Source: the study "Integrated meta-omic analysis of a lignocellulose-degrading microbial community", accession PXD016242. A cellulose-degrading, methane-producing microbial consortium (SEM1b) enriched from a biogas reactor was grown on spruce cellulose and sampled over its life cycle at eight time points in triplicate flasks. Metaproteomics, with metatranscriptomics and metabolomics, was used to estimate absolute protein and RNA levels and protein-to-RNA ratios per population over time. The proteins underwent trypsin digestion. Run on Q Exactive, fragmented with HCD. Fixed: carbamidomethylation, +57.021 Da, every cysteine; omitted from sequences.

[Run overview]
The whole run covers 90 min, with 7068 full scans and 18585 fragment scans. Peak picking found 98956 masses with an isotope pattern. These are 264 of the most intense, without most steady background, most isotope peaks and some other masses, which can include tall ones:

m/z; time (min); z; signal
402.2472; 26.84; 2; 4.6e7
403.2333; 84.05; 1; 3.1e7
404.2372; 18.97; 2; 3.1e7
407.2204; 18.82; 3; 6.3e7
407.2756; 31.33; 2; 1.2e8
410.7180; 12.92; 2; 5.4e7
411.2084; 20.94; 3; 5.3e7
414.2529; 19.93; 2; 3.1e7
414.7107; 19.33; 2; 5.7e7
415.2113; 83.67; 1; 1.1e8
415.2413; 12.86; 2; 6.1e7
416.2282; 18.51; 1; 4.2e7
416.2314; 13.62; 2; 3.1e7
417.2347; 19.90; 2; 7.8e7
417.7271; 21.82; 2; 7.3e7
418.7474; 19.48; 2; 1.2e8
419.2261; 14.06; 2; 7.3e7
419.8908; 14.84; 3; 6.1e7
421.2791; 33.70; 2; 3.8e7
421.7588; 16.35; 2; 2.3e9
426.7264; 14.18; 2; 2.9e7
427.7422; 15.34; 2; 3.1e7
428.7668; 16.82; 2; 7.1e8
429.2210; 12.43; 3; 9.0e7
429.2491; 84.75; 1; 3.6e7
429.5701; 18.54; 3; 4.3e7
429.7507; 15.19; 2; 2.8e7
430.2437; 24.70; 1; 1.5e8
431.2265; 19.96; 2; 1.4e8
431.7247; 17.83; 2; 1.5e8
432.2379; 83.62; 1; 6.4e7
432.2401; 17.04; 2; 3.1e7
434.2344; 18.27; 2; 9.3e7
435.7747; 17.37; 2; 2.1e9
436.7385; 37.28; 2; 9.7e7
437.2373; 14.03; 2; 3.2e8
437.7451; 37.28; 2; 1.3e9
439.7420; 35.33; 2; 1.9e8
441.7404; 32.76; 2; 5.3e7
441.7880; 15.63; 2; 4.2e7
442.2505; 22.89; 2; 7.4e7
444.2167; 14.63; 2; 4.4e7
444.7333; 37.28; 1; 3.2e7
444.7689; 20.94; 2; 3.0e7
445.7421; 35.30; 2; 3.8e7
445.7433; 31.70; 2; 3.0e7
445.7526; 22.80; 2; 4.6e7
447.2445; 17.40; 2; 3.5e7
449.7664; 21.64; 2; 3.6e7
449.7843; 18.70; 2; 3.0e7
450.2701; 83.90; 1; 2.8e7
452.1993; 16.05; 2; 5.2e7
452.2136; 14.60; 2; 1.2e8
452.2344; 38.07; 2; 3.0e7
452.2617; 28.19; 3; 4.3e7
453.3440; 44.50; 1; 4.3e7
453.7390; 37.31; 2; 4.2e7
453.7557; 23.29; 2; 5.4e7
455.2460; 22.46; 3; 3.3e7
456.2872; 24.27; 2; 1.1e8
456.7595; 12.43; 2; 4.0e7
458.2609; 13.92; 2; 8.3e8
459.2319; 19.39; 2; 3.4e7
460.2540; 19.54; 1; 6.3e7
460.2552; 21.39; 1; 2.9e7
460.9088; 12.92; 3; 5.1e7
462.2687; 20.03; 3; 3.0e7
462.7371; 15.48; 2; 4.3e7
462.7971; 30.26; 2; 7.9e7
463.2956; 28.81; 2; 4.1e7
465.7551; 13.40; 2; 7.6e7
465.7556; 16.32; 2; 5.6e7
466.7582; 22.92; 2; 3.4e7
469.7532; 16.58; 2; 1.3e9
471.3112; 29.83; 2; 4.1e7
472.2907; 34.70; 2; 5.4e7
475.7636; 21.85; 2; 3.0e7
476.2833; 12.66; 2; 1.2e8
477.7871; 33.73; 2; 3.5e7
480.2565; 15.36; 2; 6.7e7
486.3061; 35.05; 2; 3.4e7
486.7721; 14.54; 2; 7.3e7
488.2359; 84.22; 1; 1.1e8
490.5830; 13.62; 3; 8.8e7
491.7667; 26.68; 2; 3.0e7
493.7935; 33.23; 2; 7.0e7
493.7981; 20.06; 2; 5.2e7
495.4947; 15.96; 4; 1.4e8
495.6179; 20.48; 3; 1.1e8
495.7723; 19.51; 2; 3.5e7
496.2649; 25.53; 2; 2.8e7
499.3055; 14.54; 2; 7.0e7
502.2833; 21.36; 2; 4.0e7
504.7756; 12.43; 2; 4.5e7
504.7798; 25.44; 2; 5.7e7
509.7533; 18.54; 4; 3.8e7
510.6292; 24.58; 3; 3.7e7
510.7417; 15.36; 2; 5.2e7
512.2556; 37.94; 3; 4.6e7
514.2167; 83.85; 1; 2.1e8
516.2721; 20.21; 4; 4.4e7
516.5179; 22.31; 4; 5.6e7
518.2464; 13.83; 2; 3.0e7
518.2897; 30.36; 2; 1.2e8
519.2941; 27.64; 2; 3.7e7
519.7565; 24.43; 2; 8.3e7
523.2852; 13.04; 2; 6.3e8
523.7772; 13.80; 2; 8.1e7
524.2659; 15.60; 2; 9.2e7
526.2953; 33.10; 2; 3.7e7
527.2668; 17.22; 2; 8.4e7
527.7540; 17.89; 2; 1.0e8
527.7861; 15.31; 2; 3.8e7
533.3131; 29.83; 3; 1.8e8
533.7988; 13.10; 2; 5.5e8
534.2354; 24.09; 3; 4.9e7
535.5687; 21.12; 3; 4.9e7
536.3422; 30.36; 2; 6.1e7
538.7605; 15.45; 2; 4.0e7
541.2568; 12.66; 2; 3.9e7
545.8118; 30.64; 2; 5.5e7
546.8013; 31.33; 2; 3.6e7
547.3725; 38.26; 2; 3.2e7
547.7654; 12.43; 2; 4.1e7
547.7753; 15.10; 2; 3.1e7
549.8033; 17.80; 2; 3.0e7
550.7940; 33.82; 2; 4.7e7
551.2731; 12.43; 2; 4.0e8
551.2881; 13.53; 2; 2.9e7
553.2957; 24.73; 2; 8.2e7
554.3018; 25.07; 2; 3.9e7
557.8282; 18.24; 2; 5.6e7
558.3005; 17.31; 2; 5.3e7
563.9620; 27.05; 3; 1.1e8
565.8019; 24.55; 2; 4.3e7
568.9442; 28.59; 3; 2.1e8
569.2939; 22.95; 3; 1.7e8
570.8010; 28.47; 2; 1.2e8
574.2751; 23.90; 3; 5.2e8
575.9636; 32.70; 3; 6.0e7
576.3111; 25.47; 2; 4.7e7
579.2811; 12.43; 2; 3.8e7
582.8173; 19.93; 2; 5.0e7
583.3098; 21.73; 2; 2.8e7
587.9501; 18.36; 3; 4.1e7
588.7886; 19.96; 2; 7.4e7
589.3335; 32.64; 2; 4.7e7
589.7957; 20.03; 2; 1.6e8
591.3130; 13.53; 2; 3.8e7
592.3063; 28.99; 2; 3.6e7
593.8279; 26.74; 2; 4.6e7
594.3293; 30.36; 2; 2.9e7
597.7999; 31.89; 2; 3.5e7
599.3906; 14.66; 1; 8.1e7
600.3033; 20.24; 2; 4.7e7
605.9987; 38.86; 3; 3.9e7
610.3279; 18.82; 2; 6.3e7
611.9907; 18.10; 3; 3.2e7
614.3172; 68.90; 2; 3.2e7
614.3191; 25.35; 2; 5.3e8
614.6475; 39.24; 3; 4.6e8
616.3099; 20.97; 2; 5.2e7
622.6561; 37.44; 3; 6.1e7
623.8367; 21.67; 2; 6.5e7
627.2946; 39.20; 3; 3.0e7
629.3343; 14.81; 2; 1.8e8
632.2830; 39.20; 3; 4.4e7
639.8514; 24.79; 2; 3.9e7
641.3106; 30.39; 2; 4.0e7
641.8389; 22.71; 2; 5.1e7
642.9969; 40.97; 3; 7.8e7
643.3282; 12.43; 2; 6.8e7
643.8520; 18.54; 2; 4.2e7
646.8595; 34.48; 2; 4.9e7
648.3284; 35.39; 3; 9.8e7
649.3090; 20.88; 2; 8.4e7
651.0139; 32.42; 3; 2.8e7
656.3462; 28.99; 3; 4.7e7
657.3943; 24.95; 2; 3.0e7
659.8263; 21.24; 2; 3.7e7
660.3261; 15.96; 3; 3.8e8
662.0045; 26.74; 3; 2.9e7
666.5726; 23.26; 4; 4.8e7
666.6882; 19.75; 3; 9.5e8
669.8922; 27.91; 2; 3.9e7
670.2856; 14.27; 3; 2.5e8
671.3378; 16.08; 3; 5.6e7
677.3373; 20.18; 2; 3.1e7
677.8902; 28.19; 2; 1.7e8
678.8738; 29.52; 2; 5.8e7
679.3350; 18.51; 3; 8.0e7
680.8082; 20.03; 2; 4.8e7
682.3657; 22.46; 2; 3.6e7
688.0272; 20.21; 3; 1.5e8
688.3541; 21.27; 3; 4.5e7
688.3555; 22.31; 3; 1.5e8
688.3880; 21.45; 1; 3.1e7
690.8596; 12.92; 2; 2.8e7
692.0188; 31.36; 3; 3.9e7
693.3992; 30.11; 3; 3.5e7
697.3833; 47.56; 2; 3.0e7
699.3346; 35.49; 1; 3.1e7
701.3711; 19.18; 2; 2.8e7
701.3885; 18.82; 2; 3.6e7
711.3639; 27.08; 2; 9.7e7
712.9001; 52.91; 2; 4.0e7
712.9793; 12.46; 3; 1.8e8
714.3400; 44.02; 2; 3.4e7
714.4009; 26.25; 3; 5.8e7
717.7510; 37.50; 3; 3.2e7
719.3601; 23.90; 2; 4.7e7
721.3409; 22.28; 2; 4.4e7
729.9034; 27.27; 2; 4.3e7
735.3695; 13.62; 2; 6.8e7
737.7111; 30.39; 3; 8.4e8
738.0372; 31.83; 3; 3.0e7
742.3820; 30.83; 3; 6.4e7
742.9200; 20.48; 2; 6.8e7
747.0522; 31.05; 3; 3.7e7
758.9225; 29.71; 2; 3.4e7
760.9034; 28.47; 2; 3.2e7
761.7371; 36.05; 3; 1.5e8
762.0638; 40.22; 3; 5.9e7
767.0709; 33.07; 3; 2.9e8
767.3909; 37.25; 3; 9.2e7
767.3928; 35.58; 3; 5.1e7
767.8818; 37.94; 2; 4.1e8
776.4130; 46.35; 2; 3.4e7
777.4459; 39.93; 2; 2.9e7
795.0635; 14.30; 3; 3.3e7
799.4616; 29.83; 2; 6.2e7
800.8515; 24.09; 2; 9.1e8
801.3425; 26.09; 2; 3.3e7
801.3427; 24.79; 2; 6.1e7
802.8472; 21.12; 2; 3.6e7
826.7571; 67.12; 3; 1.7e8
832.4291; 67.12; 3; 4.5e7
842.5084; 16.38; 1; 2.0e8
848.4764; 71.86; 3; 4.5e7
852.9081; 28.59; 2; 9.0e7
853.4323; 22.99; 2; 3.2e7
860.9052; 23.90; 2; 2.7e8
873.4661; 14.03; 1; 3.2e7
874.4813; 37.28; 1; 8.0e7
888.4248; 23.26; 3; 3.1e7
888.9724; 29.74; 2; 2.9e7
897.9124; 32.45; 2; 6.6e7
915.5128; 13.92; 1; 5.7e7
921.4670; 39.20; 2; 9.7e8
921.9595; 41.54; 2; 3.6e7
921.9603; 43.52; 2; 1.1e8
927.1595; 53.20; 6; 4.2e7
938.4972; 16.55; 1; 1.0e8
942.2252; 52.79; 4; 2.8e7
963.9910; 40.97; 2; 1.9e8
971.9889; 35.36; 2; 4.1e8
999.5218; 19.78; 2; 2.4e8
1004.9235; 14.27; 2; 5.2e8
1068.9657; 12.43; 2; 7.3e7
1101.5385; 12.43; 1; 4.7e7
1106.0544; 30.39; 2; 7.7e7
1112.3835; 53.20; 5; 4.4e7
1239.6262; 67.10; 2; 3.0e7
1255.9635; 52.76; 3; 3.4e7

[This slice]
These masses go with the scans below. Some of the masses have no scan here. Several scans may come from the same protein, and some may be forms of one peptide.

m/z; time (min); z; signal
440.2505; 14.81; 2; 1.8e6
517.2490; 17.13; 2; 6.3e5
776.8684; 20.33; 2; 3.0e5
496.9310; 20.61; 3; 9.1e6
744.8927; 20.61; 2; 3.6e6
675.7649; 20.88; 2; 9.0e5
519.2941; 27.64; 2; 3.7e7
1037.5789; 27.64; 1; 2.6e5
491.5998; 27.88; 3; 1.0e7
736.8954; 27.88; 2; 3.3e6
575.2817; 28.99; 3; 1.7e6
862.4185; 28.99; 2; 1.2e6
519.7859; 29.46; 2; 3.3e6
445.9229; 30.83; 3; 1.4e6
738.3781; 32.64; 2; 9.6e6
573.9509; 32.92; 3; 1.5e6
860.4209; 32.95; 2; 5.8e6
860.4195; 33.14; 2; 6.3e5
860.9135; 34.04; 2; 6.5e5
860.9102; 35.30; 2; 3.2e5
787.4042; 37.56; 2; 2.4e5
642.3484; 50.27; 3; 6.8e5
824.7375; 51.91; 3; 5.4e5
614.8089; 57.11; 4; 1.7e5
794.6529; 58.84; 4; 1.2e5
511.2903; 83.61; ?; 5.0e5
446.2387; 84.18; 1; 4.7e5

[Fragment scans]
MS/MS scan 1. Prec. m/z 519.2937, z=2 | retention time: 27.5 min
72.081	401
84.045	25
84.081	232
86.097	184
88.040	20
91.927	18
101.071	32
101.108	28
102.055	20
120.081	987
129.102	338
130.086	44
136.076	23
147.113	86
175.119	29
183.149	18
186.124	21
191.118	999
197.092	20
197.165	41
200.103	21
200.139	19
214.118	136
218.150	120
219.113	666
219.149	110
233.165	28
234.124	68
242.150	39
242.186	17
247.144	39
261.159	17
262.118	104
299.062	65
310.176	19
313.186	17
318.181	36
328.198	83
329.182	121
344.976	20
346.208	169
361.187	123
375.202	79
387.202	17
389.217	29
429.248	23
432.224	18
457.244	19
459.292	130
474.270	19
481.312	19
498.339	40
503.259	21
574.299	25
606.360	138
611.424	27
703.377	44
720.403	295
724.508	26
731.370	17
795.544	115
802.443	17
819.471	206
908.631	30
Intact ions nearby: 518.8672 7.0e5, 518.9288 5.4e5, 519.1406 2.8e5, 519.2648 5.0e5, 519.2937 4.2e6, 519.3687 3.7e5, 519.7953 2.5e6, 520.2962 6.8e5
Assignments:
y1	147.113
y2	218.150
y3	346.208
y4	459.292
y5	606.360
y6	720.403
y7	819.471
b2	219.113
b3	318.181
b4	432.224
y1-18	129.102
y1-17	130.086
y2-18	200.139
y3-18	328.198
y3-17	329.182
y6-17	703.377
y7-17	802.443
a2	191.118
internal-VN-28	186.124
internal-QA	200.103
internal-VN	214.118
internal-FV-28	219.149
internal-FI-28	233.165
internal-NF-28	234.124
internal-IQ	242.150
internal-FV	247.144
internal-FI	261.159
internal-NF	262.118
internal-IQA	313.186
internal-FVN	361.187
internal-NFI	375.202
internal-FIQ	389.217
internal-VNFI	474.270
internal-NFIQ	503.259
immonium V	72.081
immonium Q-17	84.045
immonium K-17	84.081
immonium L/I	86.097
immonium Q	101.071
immonium K	101.108
immonium F	120.081
Suggested sequence: AFVNFIQAK
Reliability: 99%
Also possible: n/a

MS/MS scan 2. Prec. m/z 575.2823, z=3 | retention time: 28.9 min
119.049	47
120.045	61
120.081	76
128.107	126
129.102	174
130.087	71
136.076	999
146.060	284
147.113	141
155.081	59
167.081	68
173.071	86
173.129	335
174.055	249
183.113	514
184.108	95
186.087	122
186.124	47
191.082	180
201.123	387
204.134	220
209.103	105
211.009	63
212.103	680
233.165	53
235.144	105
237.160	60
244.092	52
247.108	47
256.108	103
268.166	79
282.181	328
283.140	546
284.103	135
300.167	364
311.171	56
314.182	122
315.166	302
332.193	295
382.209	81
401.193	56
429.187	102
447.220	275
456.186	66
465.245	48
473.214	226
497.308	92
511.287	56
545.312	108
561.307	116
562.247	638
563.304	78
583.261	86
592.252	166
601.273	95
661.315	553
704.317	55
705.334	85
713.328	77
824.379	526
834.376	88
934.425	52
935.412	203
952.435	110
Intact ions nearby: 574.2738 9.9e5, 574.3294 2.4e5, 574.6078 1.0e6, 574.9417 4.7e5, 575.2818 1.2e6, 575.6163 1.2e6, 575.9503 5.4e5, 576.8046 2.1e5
Assignments:
y1	147.113
y2	204.134
y3	332.193
y4	447.220
y5	562.247
y6	661.315
y7	824.379
y8	952.435
b2	201.123
b5	511.287
y1-18	129.102
y1-17	130.087
y2-18	186.124
y3-18	314.182
y3-17	315.166
y8-18	934.425
y8-17	935.412
y12-17^2	704.317
b2-18	183.113
b3-18	282.181
a2	173.129
internal-PN-28	184.108
internal-NA	186.087
internal-PN	212.103
internal-DQ	244.092
internal-PNA	283.140
internal-VPN	311.171
internal-VPNA	382.209
internal-PNAW(+3.99)	473.214
internal-PNAW(+3.99)Q	601.273
immonium Y	136.076
Suggested sequence: VTVPNAW(+3.99)QYVDDQGK
Reliability: 85%
Also possible: n/a

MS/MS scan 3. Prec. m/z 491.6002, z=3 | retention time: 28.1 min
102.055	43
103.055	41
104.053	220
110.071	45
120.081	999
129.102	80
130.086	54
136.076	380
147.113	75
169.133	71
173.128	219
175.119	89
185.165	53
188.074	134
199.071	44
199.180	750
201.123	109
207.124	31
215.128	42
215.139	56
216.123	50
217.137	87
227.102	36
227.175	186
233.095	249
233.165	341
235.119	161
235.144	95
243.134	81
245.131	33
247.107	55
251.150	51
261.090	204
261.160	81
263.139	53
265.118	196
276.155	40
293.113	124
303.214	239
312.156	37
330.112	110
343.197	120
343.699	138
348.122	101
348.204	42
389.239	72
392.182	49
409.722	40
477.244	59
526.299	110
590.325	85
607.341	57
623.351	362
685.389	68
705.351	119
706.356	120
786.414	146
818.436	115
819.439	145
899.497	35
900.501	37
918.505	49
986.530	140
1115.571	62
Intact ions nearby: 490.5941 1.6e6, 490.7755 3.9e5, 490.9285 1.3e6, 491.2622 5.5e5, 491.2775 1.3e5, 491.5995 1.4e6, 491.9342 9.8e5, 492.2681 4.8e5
Assignments:
y1	147.113
y2	276.155
y3	389.239
y4	526.299
y5	623.351
y6	786.414
y7	899.497
y8	986.530
y9	1115.571
b2	227.175
y1-18	129.102
y1-17	130.086
a2	199.180
internal-MES-18	330.112
internal-MES	348.122
internal-PHL	348.204
internal-PHLE	477.244
immonium E	102.055
immonium M	104.053
immonium H	110.071
immonium Y	136.076
y7 M+1	900.501
Suggested sequence: LIMESIYPHLEK
Reliability: 99%
Also possible: n/a

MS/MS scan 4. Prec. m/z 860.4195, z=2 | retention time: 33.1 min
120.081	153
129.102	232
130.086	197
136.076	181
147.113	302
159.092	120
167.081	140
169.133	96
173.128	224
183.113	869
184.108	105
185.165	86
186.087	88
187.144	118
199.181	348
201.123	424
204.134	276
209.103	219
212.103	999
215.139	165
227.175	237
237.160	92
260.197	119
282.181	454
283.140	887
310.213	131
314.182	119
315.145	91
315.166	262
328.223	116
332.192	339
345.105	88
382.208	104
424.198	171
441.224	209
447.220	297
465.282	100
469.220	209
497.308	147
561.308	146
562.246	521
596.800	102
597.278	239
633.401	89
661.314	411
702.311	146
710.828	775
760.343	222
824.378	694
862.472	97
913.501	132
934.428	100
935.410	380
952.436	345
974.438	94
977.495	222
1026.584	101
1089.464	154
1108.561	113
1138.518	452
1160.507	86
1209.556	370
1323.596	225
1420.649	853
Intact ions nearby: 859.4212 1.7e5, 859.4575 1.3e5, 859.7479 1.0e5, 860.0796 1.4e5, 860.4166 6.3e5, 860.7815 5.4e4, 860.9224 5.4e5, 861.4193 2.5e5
Relative to scan 2, the neutral mass is about 4.00 Da lighter. The peaks in common include scan 2's y1, y2, y3, y4, y5, y6, y7 and y8.
Assignments:
y1	147.113
y2	204.134
y3	332.192
y4	447.220
y5	562.246
y6	661.314
y7	824.378
y8	952.436
y9	1138.518
y10	1209.556
y11	1323.596
y12	1420.649
y12^2	710.828
b2	201.123
y1-18	129.102
y1-17	130.086
y3-18	314.182
y3-17	315.166
y8-18	934.428
y8-17	935.410
y12-17^2	702.311
b2-18	183.113
b3-18	282.181
a2	173.128
internal-PN-28	184.108
internal-NA	186.087
internal-PN	212.103
internal-PNA	283.140
internal-WQ	315.145
internal-VPNA	382.208
internal-PNAW	469.220
internal-PNAWQ	597.278
internal-PNAWQY	760.343
immonium Y	136.076
immonium W	159.092
Suggested sequence: VTVPNAWQYVDDQGK
Reliability: 99%
Also possible: n/a

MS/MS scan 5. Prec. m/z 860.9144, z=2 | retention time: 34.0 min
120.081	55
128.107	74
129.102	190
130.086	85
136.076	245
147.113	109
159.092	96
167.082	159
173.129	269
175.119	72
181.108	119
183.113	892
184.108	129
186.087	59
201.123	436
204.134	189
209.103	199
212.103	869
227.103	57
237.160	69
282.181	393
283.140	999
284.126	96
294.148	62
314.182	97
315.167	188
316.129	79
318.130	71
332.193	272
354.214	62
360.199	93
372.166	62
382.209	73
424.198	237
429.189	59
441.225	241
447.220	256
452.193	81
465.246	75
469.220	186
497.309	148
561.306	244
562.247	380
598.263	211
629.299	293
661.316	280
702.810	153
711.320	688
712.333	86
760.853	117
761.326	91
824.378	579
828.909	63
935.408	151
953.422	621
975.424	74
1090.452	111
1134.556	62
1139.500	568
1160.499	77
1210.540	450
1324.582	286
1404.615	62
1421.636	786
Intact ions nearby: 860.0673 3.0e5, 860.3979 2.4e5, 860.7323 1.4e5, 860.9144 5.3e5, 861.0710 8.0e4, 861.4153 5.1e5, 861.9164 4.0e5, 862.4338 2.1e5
Compared with scan 4, the neutral mass is about 0.99 Da heavier. Recurring here: that scan's b2, y1, y2, y3, y4, y5, y6 and y7. Moved by the same mass: scan 4's y8 to 953.422, y9 to 1139.500, y10 to 1210.540, y11 to 1324.582, y12 to 1421.636.
Assignments:
y1	147.113
y2	204.134
y3	332.193
y4	447.220
y5	562.247
y6	661.316
y7	824.378
y8	953.422
y9	1139.500
y10	1210.540
y11	1324.582
y12	1421.636
y12^2	711.320
y13^2	760.853
b2	201.123
y1-18	129.102
y1-17	130.086
y3-18	314.182
y3-17	315.167
y8-18	935.408
y12-17	1404.615
y12-17^2	702.810
b2-18	183.113
b3-18	282.181
a2	173.129
internal-PN-28	184.108
internal-NA	186.087
internal-PN	212.103
internal-PNA	283.140
internal-WQ(+0.98)	316.129
internal-NAW	372.166
internal-VPNA	382.209
internal-PNAW	469.220
internal-PNAWQ(+0.98)	598.263
internal-PNAWQ(+0.98)Y	761.326
immonium Y	136.076
immonium W	159.092
Suggested sequence: VTVPNAWQ(+0.98)YVDDQGK
Reliability: 99%
Also possible: n/a

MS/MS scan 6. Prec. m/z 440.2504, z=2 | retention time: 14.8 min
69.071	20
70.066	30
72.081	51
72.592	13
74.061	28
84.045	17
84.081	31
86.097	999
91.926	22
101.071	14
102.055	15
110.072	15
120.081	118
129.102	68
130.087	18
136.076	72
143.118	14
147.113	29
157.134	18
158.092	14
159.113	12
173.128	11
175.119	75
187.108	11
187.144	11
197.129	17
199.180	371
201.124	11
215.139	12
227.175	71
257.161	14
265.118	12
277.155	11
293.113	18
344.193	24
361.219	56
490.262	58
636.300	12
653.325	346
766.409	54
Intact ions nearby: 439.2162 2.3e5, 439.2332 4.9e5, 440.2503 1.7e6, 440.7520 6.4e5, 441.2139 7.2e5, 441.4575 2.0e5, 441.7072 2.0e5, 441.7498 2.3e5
Assignments:
y1	175.119
y3	361.219
y4	490.262
y5	653.325
y6	766.409
b2	227.175
y1-17	158.092
y2-17	257.161
y3-17	344.193
y5-17	636.300
a2	199.180
internal-SV-28	159.113
internal-SV	187.108
internal-YE-28	265.118
internal-IY	277.155
internal-YE	293.113
immonium V	72.081
immonium E-18	84.045
immonium L/I	86.097
immonium E	102.055
immonium Y	136.076
Suggested sequence: IIYESVR
Reliability: 95%
Also possible: n/a

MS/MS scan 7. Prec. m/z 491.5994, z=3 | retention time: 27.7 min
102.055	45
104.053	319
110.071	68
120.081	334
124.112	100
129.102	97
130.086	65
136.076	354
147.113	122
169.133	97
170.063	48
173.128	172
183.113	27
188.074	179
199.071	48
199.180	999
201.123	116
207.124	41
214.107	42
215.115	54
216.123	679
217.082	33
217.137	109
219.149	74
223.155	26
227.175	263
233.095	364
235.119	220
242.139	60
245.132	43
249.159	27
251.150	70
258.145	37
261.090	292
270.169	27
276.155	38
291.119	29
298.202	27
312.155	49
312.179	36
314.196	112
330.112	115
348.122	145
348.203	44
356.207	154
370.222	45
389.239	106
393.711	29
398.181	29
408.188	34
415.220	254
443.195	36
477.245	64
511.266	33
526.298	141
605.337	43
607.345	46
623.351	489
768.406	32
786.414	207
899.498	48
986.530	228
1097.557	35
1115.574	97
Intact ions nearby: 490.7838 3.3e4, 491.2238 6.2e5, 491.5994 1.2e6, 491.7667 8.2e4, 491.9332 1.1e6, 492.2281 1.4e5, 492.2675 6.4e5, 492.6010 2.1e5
The same precursor as scan 3 and at about the same time. The peaks in common include that scan's y2, y3, y4, y5, y6, y7, y8 and y9.
Assignments:
y1	147.113
y2	276.155
y3	389.239
y4	526.298
y5	623.351
y5^2	312.179
y6	786.414
y6^2	393.711
y7	899.498
y8	986.530
y9	1115.574
b2	227.175
y1-18	129.102
y1-17	130.086
y2-18	258.145
y5-18	605.337
y6-18	768.406
y9-18	1097.557
a2	199.180
internal-SI-28	173.128
internal-SI-18	183.113
internal-ES-18	199.071
internal-SI	201.123
internal-PH-28	207.124
internal-ES	217.082
internal-IM-28	217.137
internal-HL-28	223.155
internal-ME-28	233.095
internal-PH	235.119
internal-IM	245.132
internal-HL	251.150
internal-ME	261.090
internal-MES-18	330.112
internal-MES	348.122
internal-PHL	348.203
internal-YPH	398.181
internal-PHLE	477.245
internal-IYPH	511.266
immonium E	102.055
immonium M	104.053
immonium H	110.071
immonium Y	136.076
Suggested sequence: LIMESIYPHLEK
Reliability: 99%
Also possible: n/a

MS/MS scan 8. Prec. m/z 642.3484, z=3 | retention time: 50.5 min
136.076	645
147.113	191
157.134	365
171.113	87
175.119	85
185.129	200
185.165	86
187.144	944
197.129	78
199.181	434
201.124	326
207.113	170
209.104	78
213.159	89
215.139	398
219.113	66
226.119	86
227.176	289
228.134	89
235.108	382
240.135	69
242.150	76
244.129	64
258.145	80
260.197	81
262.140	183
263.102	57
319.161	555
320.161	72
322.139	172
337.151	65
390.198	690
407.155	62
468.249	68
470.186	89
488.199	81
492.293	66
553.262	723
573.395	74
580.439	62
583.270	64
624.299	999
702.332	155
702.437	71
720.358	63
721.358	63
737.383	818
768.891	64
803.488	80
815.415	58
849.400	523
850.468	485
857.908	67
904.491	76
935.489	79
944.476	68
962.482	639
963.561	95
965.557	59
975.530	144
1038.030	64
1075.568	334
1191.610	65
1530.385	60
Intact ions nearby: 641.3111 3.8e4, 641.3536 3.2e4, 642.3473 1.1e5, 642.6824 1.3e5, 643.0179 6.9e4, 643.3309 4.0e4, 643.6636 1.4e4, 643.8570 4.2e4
Assignments:
y1	147.113
y2	262.140
y3	319.161
y4	390.198
y5	553.262
y6	624.299
y7	737.383
y8	850.468
b2	215.139
b6	702.332
b7	849.400
b8	962.482
b9	1075.568
y2-18	244.129
y7-17	720.358
b2-18	197.129
b8-18	944.476
a2	187.144
internal-LA-28	157.134
internal-LA	185.129
internal-IL-28	199.181
internal-AY-28	207.113
internal-IL	227.176
internal-AY	235.108
internal-DF	263.102
internal-YAGD	407.155
internal-EDKD	488.199
immonium Y	136.076
Suggested sequence: TLEDKDFILLLAYAGDK
Reliability: 75%
Also possible: n/a

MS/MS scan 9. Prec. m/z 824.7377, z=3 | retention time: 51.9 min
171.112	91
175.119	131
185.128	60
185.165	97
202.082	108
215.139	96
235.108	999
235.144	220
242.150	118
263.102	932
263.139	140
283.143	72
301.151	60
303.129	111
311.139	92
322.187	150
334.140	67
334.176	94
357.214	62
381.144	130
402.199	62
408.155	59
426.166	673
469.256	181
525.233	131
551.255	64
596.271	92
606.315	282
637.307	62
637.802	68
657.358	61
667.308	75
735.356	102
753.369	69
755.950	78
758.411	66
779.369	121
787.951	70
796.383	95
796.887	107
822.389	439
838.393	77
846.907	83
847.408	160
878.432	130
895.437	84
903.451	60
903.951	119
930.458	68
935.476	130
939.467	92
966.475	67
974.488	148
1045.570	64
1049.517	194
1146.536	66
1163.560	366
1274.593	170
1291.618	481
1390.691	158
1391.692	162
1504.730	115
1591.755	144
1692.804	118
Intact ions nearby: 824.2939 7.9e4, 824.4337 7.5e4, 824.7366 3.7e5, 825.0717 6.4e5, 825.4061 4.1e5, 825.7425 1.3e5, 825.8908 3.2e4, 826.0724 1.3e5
Assignments:
y1	175.119
y2	322.187
y3	469.256
y4	606.315
y5	735.356
y6	822.389
y7	935.476
y8	1049.517
y9	1163.560
y10	1291.618
y11	1390.691
y12	1504.730
y13	1591.755
y13^2	796.383
y14	1692.804
y14^2	846.907
y15^2	903.451
y17^2	974.488
b2	263.102
b3	426.166
b4	525.233
b5	596.271
b6	667.308
y9-17	1146.536
y10-17	1274.593
y10-18^2	637.307
y10-17^2	637.802
y14-17^2	838.393
y16-17^2	930.458
b3-18	408.155
a2	235.108
internal-VA	171.112
internal-AL	185.128
internal-SN	202.082
internal-LT	215.139
internal-YV-28	235.144
internal-VAA	242.150
internal-YV	263.139
internal-FY-28	283.143
internal-SNV	301.151
internal-TSN	303.129
internal-FY	311.139
internal-YVA	334.176
internal-AALT	357.214
internal-TSNV	402.199
y13^2 M+1	796.887
y14^2 M+1	847.408
y15^2 M+1	903.951
y11 M+1	1391.692
Suggested sequence: DFYVAALTSNVQNNLSEHFFR
Reliability: 99%
Also possible: n/a

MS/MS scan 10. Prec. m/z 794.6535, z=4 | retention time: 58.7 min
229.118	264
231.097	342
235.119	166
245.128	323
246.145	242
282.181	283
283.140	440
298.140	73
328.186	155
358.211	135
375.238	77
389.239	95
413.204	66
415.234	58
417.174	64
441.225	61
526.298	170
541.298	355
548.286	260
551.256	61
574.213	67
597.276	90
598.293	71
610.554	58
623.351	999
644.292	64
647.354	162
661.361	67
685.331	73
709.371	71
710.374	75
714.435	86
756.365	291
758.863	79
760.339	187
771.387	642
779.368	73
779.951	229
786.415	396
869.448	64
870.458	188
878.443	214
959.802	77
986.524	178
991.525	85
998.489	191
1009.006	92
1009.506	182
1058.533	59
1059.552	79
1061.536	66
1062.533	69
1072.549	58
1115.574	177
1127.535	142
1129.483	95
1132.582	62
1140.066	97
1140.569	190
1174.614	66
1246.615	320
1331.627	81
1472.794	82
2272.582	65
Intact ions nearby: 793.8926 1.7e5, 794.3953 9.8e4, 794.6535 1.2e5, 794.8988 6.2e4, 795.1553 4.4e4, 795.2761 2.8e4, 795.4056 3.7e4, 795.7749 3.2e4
Assignments:
y3	389.239
y4	526.298
y5	623.351
y6	786.415
y8	986.524
y9	1115.574
y10	1246.615
y12	1472.794
y17^2	1009.006
y18^2	1058.533
y19^2	1140.066
b3-18	282.181
b8-18	878.443
internal-PNA	283.140
internal-PNAWQ	597.276
internal-PNAWQY	760.339
y17^2 M+1	1009.506
y19^2 M+1	1140.569
Suggested sequence: VTVPNAWQYVDDQ(+0.98)GKLIMESIYPHLEK via the M+1 peak
Reliability: 90%
Also possible: n/a

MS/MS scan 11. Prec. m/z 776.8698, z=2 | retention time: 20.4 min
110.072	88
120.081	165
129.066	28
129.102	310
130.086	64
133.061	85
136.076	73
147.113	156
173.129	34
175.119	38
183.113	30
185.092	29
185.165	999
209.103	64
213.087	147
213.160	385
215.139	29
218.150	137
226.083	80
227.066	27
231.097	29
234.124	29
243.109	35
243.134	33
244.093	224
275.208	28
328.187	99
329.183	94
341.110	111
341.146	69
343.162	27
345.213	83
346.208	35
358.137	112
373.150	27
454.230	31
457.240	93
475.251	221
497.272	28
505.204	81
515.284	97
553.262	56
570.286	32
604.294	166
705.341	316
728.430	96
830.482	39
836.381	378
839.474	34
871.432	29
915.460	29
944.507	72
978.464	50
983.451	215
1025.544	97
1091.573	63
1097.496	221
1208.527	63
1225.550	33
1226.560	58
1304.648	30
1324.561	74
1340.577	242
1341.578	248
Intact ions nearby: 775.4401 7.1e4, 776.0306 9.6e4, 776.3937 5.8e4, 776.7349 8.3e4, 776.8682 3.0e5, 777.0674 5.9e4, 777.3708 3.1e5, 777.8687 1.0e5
Assignments: no ion series assigned
Suggested sequence: none found

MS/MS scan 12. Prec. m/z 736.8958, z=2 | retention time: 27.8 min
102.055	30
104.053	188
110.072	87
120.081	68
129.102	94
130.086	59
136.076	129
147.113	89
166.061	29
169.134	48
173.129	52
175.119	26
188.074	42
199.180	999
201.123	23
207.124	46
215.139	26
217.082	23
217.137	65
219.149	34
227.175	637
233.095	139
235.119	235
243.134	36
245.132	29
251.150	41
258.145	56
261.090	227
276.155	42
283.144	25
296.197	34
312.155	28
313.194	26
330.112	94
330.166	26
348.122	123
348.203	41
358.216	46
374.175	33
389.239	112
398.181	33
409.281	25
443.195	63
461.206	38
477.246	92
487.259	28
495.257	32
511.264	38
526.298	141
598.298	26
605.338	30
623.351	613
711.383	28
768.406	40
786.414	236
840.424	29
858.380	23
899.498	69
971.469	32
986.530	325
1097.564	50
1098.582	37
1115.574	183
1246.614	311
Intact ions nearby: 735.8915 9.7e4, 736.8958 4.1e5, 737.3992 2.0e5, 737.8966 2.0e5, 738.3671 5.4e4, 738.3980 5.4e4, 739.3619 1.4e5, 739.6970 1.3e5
Same neutral mass as scan 7, at another charge and at about the same time. The peaks in common include scan 7's y2, y3, y4, y5, y6, y7, y8 and y9.
Assignments:
y1	147.113
y2	276.155
y3	389.239
y4	526.298
y5	623.351
y6	786.414
y7	899.498
y8	986.530
y9	1115.574
y10	1246.614
b2	227.175
b3	358.216
b4	487.259
y1-18	129.102
y1-17	130.086
y2-18	258.145
y5-18	605.338
y6-18	768.406
y9-18	1097.564
a2	199.180
internal-SI-28	173.129
internal-SI	201.123
internal-PH-28	207.124
internal-LE-28	215.139
internal-ES	217.082
internal-IM-28	217.137
internal-ME-28	233.095
internal-PH	235.119
internal-LE	243.134
internal-IM	245.132
internal-HL	251.150
internal-ME	261.090
internal-ESI-18	312.155
internal-MES-18	330.112
internal-ESI	330.166
internal-MES	348.122
internal-PHL	348.203
internal-IME	374.175
internal-YPH	398.181
internal-IMES	461.206
internal-PHLE	477.246
internal-IYPH	511.264
immonium E	102.055
immonium M	104.053
immonium H	110.072
immonium Y	136.076
Suggested sequence: LIMESIYPHLEK
Reliability: 99%
Also possible: n/a

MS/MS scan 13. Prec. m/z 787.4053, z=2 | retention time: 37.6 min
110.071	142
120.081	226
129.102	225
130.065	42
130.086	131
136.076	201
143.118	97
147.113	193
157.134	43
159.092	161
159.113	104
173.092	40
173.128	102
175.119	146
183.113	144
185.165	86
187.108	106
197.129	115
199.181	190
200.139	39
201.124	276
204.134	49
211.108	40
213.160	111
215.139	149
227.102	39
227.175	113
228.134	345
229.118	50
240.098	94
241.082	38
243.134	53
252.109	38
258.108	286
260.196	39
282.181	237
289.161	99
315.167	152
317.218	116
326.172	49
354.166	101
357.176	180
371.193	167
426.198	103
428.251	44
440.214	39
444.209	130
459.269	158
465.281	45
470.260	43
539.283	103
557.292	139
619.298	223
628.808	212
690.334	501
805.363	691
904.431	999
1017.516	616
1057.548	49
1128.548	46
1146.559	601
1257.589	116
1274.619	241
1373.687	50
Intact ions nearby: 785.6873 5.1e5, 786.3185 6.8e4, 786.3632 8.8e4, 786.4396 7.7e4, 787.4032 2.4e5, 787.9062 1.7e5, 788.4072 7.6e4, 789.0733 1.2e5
Assignments:
y1	175.119
y2	289.161
y4	459.269
y5	619.298
y6	690.334
y7	805.363
y8	904.431
y9	1017.516
y10	1146.559
y11	1274.619
y12	1373.687
b2	201.124
b4	428.251
b5	557.292
y8-17^2	444.209
y10-18	1128.548
y11-17	1257.589
y11-18^2	628.808
b2-18	183.113
b3-18	282.181
b5-18	539.283
a2	173.128
internal-SV-28	159.113
internal-IV-28	185.165
internal-SV	187.108
internal-VQ-28	200.139
internal-IV	213.160
internal-EI-28	215.139
internal-VQ	228.134
internal-QE-18	240.098
internal-EI	243.134
internal-QE	258.108
internal-SVQ	315.167
internal-VQE	357.176
internal-QEI	371.193
internal-VQEI	470.260
Suggested sequence: ISVQEIVDACGLNR
Reliability: 99%
Also possible: n/a

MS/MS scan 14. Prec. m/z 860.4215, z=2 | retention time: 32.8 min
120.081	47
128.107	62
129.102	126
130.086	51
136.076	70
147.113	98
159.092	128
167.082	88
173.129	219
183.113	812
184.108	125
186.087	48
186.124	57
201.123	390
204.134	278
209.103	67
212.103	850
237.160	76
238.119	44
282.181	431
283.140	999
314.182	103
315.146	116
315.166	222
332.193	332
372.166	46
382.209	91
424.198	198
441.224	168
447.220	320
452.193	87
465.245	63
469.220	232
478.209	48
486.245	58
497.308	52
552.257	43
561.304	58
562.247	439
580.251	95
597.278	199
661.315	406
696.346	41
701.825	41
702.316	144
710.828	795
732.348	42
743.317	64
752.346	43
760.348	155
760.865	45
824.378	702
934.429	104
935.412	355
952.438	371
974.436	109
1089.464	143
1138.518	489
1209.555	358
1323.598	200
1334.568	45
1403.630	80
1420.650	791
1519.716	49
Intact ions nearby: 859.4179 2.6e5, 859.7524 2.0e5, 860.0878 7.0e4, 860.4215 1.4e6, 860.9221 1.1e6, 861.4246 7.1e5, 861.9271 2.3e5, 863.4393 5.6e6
Same precursor as scan 4 and at about the same time. Recurring here: that scan's y6, y7, y8, y9, y10, y11, y12 and y12^2.
Assignments:
y1	147.113
y2	204.134
y3	332.193
y4	447.220
y5	562.247
y6	661.315
y7	824.378
y8	952.438
y9	1138.518
y10	1209.555
y11	1323.598
y12	1420.650
y12^2	710.828
y13	1519.716
b2	201.123
y1-18	129.102
y1-17	130.086
y2-18	186.124
y3-18	314.182
y3-17	315.166
y8-18	934.429
y8-17	935.412
y12-17	1403.630
y12-18^2	701.825
y12-17^2	702.316
b2-18	183.113
b3-18	282.181
a2	173.129
internal-PN-28	184.108
internal-NA	186.087
internal-PN	212.103
internal-PNA	283.140
internal-WQ	315.146
internal-NAW	372.166
internal-VPNA	382.209
internal-PNAW	469.220
internal-WQY	478.209
internal-PNAWQ	597.278
immonium Y	136.076
immonium W	159.092
Suggested sequence: VTVPNAWQYVDDQGK
Reliability: 99%
Also possible: n/a

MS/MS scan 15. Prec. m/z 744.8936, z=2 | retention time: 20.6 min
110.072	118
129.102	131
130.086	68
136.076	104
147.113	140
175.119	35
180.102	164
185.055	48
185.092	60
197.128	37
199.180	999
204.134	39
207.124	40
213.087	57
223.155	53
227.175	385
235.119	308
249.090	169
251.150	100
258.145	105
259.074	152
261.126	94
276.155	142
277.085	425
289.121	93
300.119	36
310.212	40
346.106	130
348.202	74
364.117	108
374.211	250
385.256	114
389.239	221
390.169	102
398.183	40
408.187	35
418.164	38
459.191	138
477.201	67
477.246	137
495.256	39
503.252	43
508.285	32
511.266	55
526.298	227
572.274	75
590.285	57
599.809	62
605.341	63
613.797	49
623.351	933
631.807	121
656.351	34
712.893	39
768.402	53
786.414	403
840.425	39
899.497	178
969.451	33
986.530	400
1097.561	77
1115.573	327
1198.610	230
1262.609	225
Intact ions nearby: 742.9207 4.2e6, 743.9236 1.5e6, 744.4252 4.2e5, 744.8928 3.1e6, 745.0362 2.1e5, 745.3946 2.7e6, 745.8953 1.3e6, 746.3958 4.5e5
Relative to scan 3, the neutral mass is about 15.99 Da heavier. Recurring here: scan 3's y2, y3, y4, y5, y6, y7, y8 and y9.
Assignments:
y1	147.113
y2	276.155
y3	389.239
y4	526.298
y5	623.351
y6	786.414
y7	899.497
y8	986.530
y9	1115.573
y10	1262.609
y10^2	631.807
b2	227.175
b3	374.211
b4	503.252
b5	590.285
y1-18	129.102
y1-17	130.086
y2-18	258.145
y4-18	508.285
y5-18	605.341
y6-18	768.402
y9-18	1097.561
y10-64	1198.610
y10-64^2	599.809
b3-64	310.212
b5-18	572.274
a2	199.180
parent-64^2	712.893
internal-PH-28	207.124
internal-HL-28	223.155
internal-PH	235.119
internal-M(+15.99)E-28	249.090
internal-HL	251.150
internal-M(+15.99)E-18	259.074
internal-IM(+15.99)	261.126
internal-M(+15.99)E	277.085
internal-M(+15.99)ES-18	346.106
internal-PHL	348.202
internal-M(+15.99)ES	364.117
internal-IM(+15.99)E	390.169
internal-YPH	398.183
internal-IM(+15.99)ES	477.201
internal-PHLE	477.246
internal-IYPH	511.266
immonium H	110.072
immonium Y	136.076
Suggested sequence: LIM(+15.99)ESIYPHLEK
Reliability: 99%
Also possible: n/a

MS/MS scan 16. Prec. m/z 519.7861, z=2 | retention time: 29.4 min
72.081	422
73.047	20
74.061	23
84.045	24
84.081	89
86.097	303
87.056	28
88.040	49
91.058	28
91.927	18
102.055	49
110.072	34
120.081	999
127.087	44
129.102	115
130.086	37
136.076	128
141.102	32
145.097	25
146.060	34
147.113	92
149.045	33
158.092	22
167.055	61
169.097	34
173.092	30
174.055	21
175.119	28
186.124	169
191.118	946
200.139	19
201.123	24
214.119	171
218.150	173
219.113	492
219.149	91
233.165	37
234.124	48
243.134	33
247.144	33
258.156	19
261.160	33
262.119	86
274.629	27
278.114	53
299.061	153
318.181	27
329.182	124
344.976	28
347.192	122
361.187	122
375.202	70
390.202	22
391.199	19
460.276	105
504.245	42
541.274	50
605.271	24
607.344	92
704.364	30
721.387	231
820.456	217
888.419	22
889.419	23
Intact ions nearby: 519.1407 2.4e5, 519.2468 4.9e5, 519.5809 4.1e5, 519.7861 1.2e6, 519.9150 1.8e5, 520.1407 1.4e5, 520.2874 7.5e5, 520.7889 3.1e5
Against scan 1, this peptide measures about 0.98 Da heavier. Recurring here: scan 1's b2, b3, y1 and y2. Shifted by that mass: scan 1's y3 to 347.192, y4 to 460.276, y5 to 607.344, y6 to 721.387, y7 to 820.456.
Assignments:
y1	147.113
y2	218.150
y3	347.192
y4	460.276
y5	607.344
y6	721.387
y7	820.456
b2	219.113
b3	318.181
y1-18	129.102
y1-17	130.086
y2-18	200.139
y2-17	201.123
y3-18	329.182
y6-17	704.364
a2	191.118
internal-VN-28	186.124
internal-VN	214.119
internal-FV-28	219.149
internal-FI-28	233.165
internal-NF-28	234.124
internal-IQ(+0.98)	243.134
internal-FV	247.144
internal-FI	261.160
internal-NF	262.119
internal-FVN	361.187
internal-NFI	375.202
internal-FIQ(+0.98)	390.202
internal-NFIQ(+0.98)	504.245
immonium V	72.081
immonium K-17	84.081
immonium L/I	86.097
immonium N	87.056
immonium F	120.081
Suggested sequence: AFVNFIQ(+0.98)AK
Reliability: 99%
Also possible: n/a

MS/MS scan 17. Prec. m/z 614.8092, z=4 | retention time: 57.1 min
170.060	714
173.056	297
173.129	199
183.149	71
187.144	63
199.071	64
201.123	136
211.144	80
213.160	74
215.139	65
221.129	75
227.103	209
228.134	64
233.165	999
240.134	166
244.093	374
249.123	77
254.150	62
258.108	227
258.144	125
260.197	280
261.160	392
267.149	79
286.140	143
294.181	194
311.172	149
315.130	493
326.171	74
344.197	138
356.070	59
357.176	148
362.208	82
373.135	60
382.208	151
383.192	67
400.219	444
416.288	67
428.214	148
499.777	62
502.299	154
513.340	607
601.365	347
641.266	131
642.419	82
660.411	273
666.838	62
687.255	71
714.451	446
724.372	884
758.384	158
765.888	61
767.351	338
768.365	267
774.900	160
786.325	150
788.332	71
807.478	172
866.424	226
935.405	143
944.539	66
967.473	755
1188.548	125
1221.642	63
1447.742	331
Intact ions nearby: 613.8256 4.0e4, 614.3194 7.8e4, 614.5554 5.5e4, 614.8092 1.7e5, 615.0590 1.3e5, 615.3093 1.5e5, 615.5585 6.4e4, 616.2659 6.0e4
Assignments:
y2	260.197
y4	416.288
y5	513.340
y6	660.411
y7	807.478
y8	944.539
y10	1221.642
y12	1447.742
y12^2	724.372
y13^2	774.900
b3	258.108
b4	315.130
b5	428.214
y11-18^2	666.838
y13-18^2	765.888
a5	400.219
internal-ADG	244.093
internal-PGV	254.150
internal-DGI	286.140
internal-ADGI	357.176
internal-PEYNH	641.266
internal-PEYNHF	788.332
Suggested sequence: AADGIWFFTPEYNHFFPGVLK
Reliability: 99%
Also possible: n/a

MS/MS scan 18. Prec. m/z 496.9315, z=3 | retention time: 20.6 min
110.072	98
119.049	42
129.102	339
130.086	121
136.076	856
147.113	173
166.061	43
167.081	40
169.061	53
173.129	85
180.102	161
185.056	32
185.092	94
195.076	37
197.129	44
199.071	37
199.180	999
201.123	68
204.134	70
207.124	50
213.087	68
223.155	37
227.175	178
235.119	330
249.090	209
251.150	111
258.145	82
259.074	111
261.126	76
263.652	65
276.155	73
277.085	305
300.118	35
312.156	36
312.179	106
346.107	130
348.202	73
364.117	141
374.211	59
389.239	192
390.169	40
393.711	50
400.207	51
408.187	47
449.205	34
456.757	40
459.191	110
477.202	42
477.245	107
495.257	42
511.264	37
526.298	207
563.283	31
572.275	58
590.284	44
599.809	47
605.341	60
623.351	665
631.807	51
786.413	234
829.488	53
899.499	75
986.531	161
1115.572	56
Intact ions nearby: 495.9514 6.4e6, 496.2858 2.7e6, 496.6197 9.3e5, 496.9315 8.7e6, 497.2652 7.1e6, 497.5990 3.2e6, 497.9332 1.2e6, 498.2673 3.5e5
The same neutral mass as scan 15, at another charge and at about the same time. Recurring here: scan 15's y3, y4, y5, y6, y7, y8, y9 and y10^2.
Assignments:
y1	147.113
y2	276.155
y3	389.239
y4	526.298
y4^2	263.652
y5	623.351
y5^2	312.179
y6	786.413
y6^2	393.711
y7	899.499
y8	986.531
y9	1115.572
y10^2	631.807
b2	227.175
b3	374.211
b5	590.284
y1-18	129.102
y1-17	130.086
y2-18	258.145
y5-18	605.341
y10-64^2	599.809
b5-18	572.275
a2	199.180
internal-SI-28	173.129
internal-SI	201.123
internal-PH-28	207.124
internal-HL-28	223.155
internal-PH	235.119
internal-M(+15.99)E-28	249.090
internal-HL	251.150
internal-M(+15.99)E-18	259.074
internal-IM(+15.99)	261.126
internal-M(+15.99)E	277.085
internal-M(+15.99)ES-18	346.107
internal-PHL	348.202
internal-M(+15.99)ES	364.117
internal-IM(+15.99)E	390.169
internal-IM(+15.99)ES	477.202
internal-PHLE	477.245
internal-IYPH	511.264
immonium H	110.072
immonium Y	136.076
Suggested sequence: LIM(+15.99)ESIYPHLEK
Reliability: 99%
Also possible: n/a

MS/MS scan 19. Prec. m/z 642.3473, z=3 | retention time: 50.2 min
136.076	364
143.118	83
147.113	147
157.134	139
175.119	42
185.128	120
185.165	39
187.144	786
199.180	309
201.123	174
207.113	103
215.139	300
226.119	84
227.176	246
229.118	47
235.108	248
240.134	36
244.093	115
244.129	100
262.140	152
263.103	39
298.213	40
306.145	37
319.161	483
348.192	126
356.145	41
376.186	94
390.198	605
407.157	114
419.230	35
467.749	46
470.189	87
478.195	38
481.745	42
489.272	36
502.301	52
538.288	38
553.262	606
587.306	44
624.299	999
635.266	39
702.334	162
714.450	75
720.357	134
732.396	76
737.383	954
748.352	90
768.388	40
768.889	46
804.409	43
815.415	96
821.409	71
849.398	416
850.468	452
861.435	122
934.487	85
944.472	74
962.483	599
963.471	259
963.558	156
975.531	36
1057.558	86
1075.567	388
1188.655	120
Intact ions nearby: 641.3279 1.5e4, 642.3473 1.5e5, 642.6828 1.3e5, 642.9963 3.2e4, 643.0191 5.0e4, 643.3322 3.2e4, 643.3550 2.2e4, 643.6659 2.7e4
Assignments:
y1	147.113
y2	262.140
y3	319.161
y4	390.198
y5	553.262
y6	624.299
y7	737.383
y8	850.468
y9	963.558
b2	215.139
b5	587.306
b6	702.334
b7	849.398
b8	962.483
b8^2	481.745
b9	1075.567
b9^2	538.288
b10	1188.655
y2-18	244.129
y7-17	720.357
b8-18	944.472
b9-18	1057.558
a2	187.144
a7	821.409
a8	934.487
internal-LA-28	157.134
internal-LA	185.128
internal-IL-28	199.180
internal-AY-28	207.113
internal-IL	227.176
internal-AY	235.108
internal-AGD	244.093
internal-DF	263.103
internal-LLA	298.213
internal-AYA	306.145
internal-LAY	348.192
internal-DFI	376.186
internal-YAGD	407.157
internal-LAYA	419.230
internal-DFIL	489.272
immonium Y	136.076
Suggested sequence: TLEDKDFILLLAYAGDK
Reliability: 75%
Also possible: n/a

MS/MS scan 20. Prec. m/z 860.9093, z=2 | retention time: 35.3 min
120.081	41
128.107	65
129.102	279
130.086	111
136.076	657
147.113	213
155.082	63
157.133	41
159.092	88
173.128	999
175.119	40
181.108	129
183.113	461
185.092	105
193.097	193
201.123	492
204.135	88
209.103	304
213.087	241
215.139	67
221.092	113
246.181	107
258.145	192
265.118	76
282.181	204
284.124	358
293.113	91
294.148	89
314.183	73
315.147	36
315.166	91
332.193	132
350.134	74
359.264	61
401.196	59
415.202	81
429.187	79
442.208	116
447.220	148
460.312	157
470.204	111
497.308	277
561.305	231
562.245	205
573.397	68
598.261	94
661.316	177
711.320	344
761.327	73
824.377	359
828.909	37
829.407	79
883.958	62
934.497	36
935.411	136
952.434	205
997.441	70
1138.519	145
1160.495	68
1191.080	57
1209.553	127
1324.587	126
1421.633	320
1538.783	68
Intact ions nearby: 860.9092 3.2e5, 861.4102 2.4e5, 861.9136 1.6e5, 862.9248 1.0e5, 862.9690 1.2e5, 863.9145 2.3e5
The same precursor as scan 5. A modification may sit on another residue here, which would move the fragments between the two sites. Shared peaks include that scan's y3, y4, y5, y6, y7, y11, y12 and y12^2.
Assignments:
y1	147.113
y2	204.135
y3	332.193
y4	447.220
y5	562.245
y6	661.316
y7	824.377
y8	952.434
y9	1138.519
y10	1209.553
y11	1324.587
y12	1421.633
y12^2	711.320
b2	201.123
y1-18	129.102
y1-17	130.086
y3-18	314.183
y3-17	315.166
y8-17	935.411
b2-18	183.113
b3-18	282.181
a2	173.128
internal-PN(+0.98)-28	185.092
internal-PN(+0.98)	213.087
internal-PN(+0.98)A	284.124
internal-WQ	315.147
internal-PN(+0.98)AW	470.204
internal-PN(+0.98)AWQ	598.261
internal-PN(+0.98)AWQY	761.327
immonium Y	136.076
immonium W	159.092
Suggested sequence: VTVPN(+0.98)AWQYVDDQGK
Reliability: 99%
Also possible: n/a

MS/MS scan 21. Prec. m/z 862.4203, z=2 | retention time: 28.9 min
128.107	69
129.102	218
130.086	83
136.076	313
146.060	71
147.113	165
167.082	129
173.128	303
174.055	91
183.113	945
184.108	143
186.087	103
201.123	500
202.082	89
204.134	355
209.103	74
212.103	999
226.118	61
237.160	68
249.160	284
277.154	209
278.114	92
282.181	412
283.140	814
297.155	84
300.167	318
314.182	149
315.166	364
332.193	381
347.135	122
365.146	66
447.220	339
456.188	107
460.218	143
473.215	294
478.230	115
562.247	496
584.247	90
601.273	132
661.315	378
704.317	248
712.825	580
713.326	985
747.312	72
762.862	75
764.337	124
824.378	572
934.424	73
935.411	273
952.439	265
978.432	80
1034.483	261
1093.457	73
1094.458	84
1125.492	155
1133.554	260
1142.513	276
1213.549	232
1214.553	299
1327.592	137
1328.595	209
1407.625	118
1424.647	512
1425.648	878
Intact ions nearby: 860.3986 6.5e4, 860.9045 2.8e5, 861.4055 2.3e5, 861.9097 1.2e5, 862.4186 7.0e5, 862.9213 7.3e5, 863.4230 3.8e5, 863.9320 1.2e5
The same neutral mass as scan 2, at another charge and at about the same time. Recurring here: that scan's y1, y2, y3, y4, y5, y6, y7 and y8.
Assignments:
y1	147.113
y2	204.134
y3	332.193
y4	447.220
y5	562.247
y6	661.315
y7	824.378
y8	952.439
y9	1142.513
y10	1213.549
y11	1327.592
y12	1424.647
y12^2	712.825
b2	201.123
y1-18	129.102
y1-17	130.086
y3-18	314.182
y3-17	315.166
y8-18	934.424
y8-17	935.411
y9-17	1125.492
y12-17	1407.625
y12-17^2	704.317
b2-18	183.113
b3-18	282.181
a2	173.128
internal-PN-28	184.108
internal-NA	186.087
internal-PN	212.103
internal-PNA	283.140
internal-PNAW(+3.99)	473.215
internal-PNAW(+3.99)Q	601.273
internal-PNAW(+3.99)QY	764.337
immonium Y	136.076
y12^2 M+1	713.326
y10 M+1	1214.553
y11 M+1	1328.595
y12 M+1	1425.648
Suggested sequence: VTVPNAW(+3.99)QYVDDQGK
Reliability: 90%
Also possible: n/a

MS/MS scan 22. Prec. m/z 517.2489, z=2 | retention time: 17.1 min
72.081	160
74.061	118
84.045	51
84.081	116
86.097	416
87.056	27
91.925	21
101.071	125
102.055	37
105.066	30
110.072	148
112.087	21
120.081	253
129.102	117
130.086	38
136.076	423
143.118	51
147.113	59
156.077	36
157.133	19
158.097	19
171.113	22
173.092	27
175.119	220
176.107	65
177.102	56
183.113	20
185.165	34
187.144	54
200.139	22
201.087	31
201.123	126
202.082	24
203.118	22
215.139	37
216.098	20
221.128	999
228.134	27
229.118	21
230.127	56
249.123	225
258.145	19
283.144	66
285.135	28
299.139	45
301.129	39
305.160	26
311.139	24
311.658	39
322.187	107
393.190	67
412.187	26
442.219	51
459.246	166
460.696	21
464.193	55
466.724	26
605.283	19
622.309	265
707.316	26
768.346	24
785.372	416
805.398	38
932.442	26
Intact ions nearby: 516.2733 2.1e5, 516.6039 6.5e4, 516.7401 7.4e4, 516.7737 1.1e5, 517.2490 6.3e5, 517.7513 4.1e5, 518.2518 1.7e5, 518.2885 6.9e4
Assignments:
y1	175.119
y2	322.187
y3	459.246
y4	622.309
y4^2	311.658
y5	785.372
y5^2	393.190
y6	932.442
y6^2	466.724
b2	249.123
b3	412.187
y2-17	305.160
y3-17	442.219
y4-17	605.283
y5-17	768.346
a1	74.061
a2	221.128
internal-FY-28	283.144
internal-HF	285.135
internal-YH	301.129
internal-FY	311.139
internal-YYH	464.193
immonium H	110.072
immonium R-17	112.087
immonium F	120.081
immonium Y	136.076
Suggested sequence: TFYYHFR
Reliability: 99%
Also possible: n/a

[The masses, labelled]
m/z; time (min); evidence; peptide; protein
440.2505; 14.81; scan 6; IIYESVR; Regulatory protein TetR (A3DIT7)
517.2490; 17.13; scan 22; TFYYHFR; Regulatory protein TetR (A3DIT7)
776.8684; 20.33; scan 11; unassigned; -
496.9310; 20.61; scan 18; LIM(+15.99)ESIYPHLEK; NADPH-dependent FMN reductase (A3DFH3)
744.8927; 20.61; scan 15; LIM(+15.99)ESIYPHLEK; NADPH-dependent FMN reductase (A3DFH3)
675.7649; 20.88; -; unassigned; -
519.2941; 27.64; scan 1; AFVNFIQAK; NADPH-dependent FMN reductase (A3DFH3)
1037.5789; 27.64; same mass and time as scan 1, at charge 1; AFVNFIQAK; NADPH-dependent FMN reductase (A3DFH3)
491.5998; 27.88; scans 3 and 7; LIMESIYPHLEK; NADPH-dependent FMN reductase (A3DFH3)
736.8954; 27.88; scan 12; LIMESIYPHLEK; NADPH-dependent FMN reductase (A3DFH3)
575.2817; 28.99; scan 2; VTVPNAW(+3.99)QYVDDQGK; NADPH-dependent FMN reductase (A3DFH3)
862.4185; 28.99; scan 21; VTVPNAW(+3.99)QYVDDQGK; NADPH-dependent FMN reductase (A3DFH3)
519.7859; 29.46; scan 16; AFVNFIQ(+0.98)AK; NADPH-dependent FMN reductase (A3DFH3)
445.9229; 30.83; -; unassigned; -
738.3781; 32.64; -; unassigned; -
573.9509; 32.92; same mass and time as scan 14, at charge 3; VTVPNAWQYVDDQGK; NADPH-dependent FMN reductase (A3DFH3)
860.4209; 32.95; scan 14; VTVPNAWQYVDDQGK; NADPH-dependent FMN reductase (A3DFH3)
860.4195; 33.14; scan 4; VTVPNAWQYVDDQGK; NADPH-dependent FMN reductase (A3DFH3)
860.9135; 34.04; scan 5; VTVPNAWQ(+0.98)YVDDQGK; NADPH-dependent FMN reductase (A3DFH3)
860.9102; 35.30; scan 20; VTVPN(+0.98)AWQYVDDQGK; NADPH-dependent FMN reductase (A3DFH3)
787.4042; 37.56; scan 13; ISVQEIVDACGLNR; Regulatory protein TetR (A3DIT7)
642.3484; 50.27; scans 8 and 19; TLEDKDFILLLAYAGDK (uncertain); -
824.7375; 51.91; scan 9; DFYVAALTSNVQNNLSEHFFR; Regulatory protein TetR (A3DIT7)
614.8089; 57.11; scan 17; AADGIWFFTPEYNHFFPGVLK; NADPH-dependent FMN reductase (A3DFH3)
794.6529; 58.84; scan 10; VTVPNAWQYVDDQ(+0.98)GKLIMESIYPHLEK via the M+1 peak; NADPH-dependent FMN reductase (A3DFH3)
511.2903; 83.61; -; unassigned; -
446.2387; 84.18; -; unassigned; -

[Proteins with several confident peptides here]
- Scans 1, 2, 3, 4, 5, 7, 10, 12, 14, 15, 16, 17, 18, 20 and 21: 5 peptides of NADPH-dependent FMN reductase (Cthe_1473, A3DFH3, Acetivibrio thermocellus). These scans cover residues 68-88, 147-173 and 177-185 of its 187 residues.
- Scans 6, 9, 13 and 22: 4 peptides of Regulatory protein TetR (Cthe_2667, A3DIT7, Acetivibrio thermocellus). These scans cover residues 27-40, 42-48 and 87-114 of its 185 residues.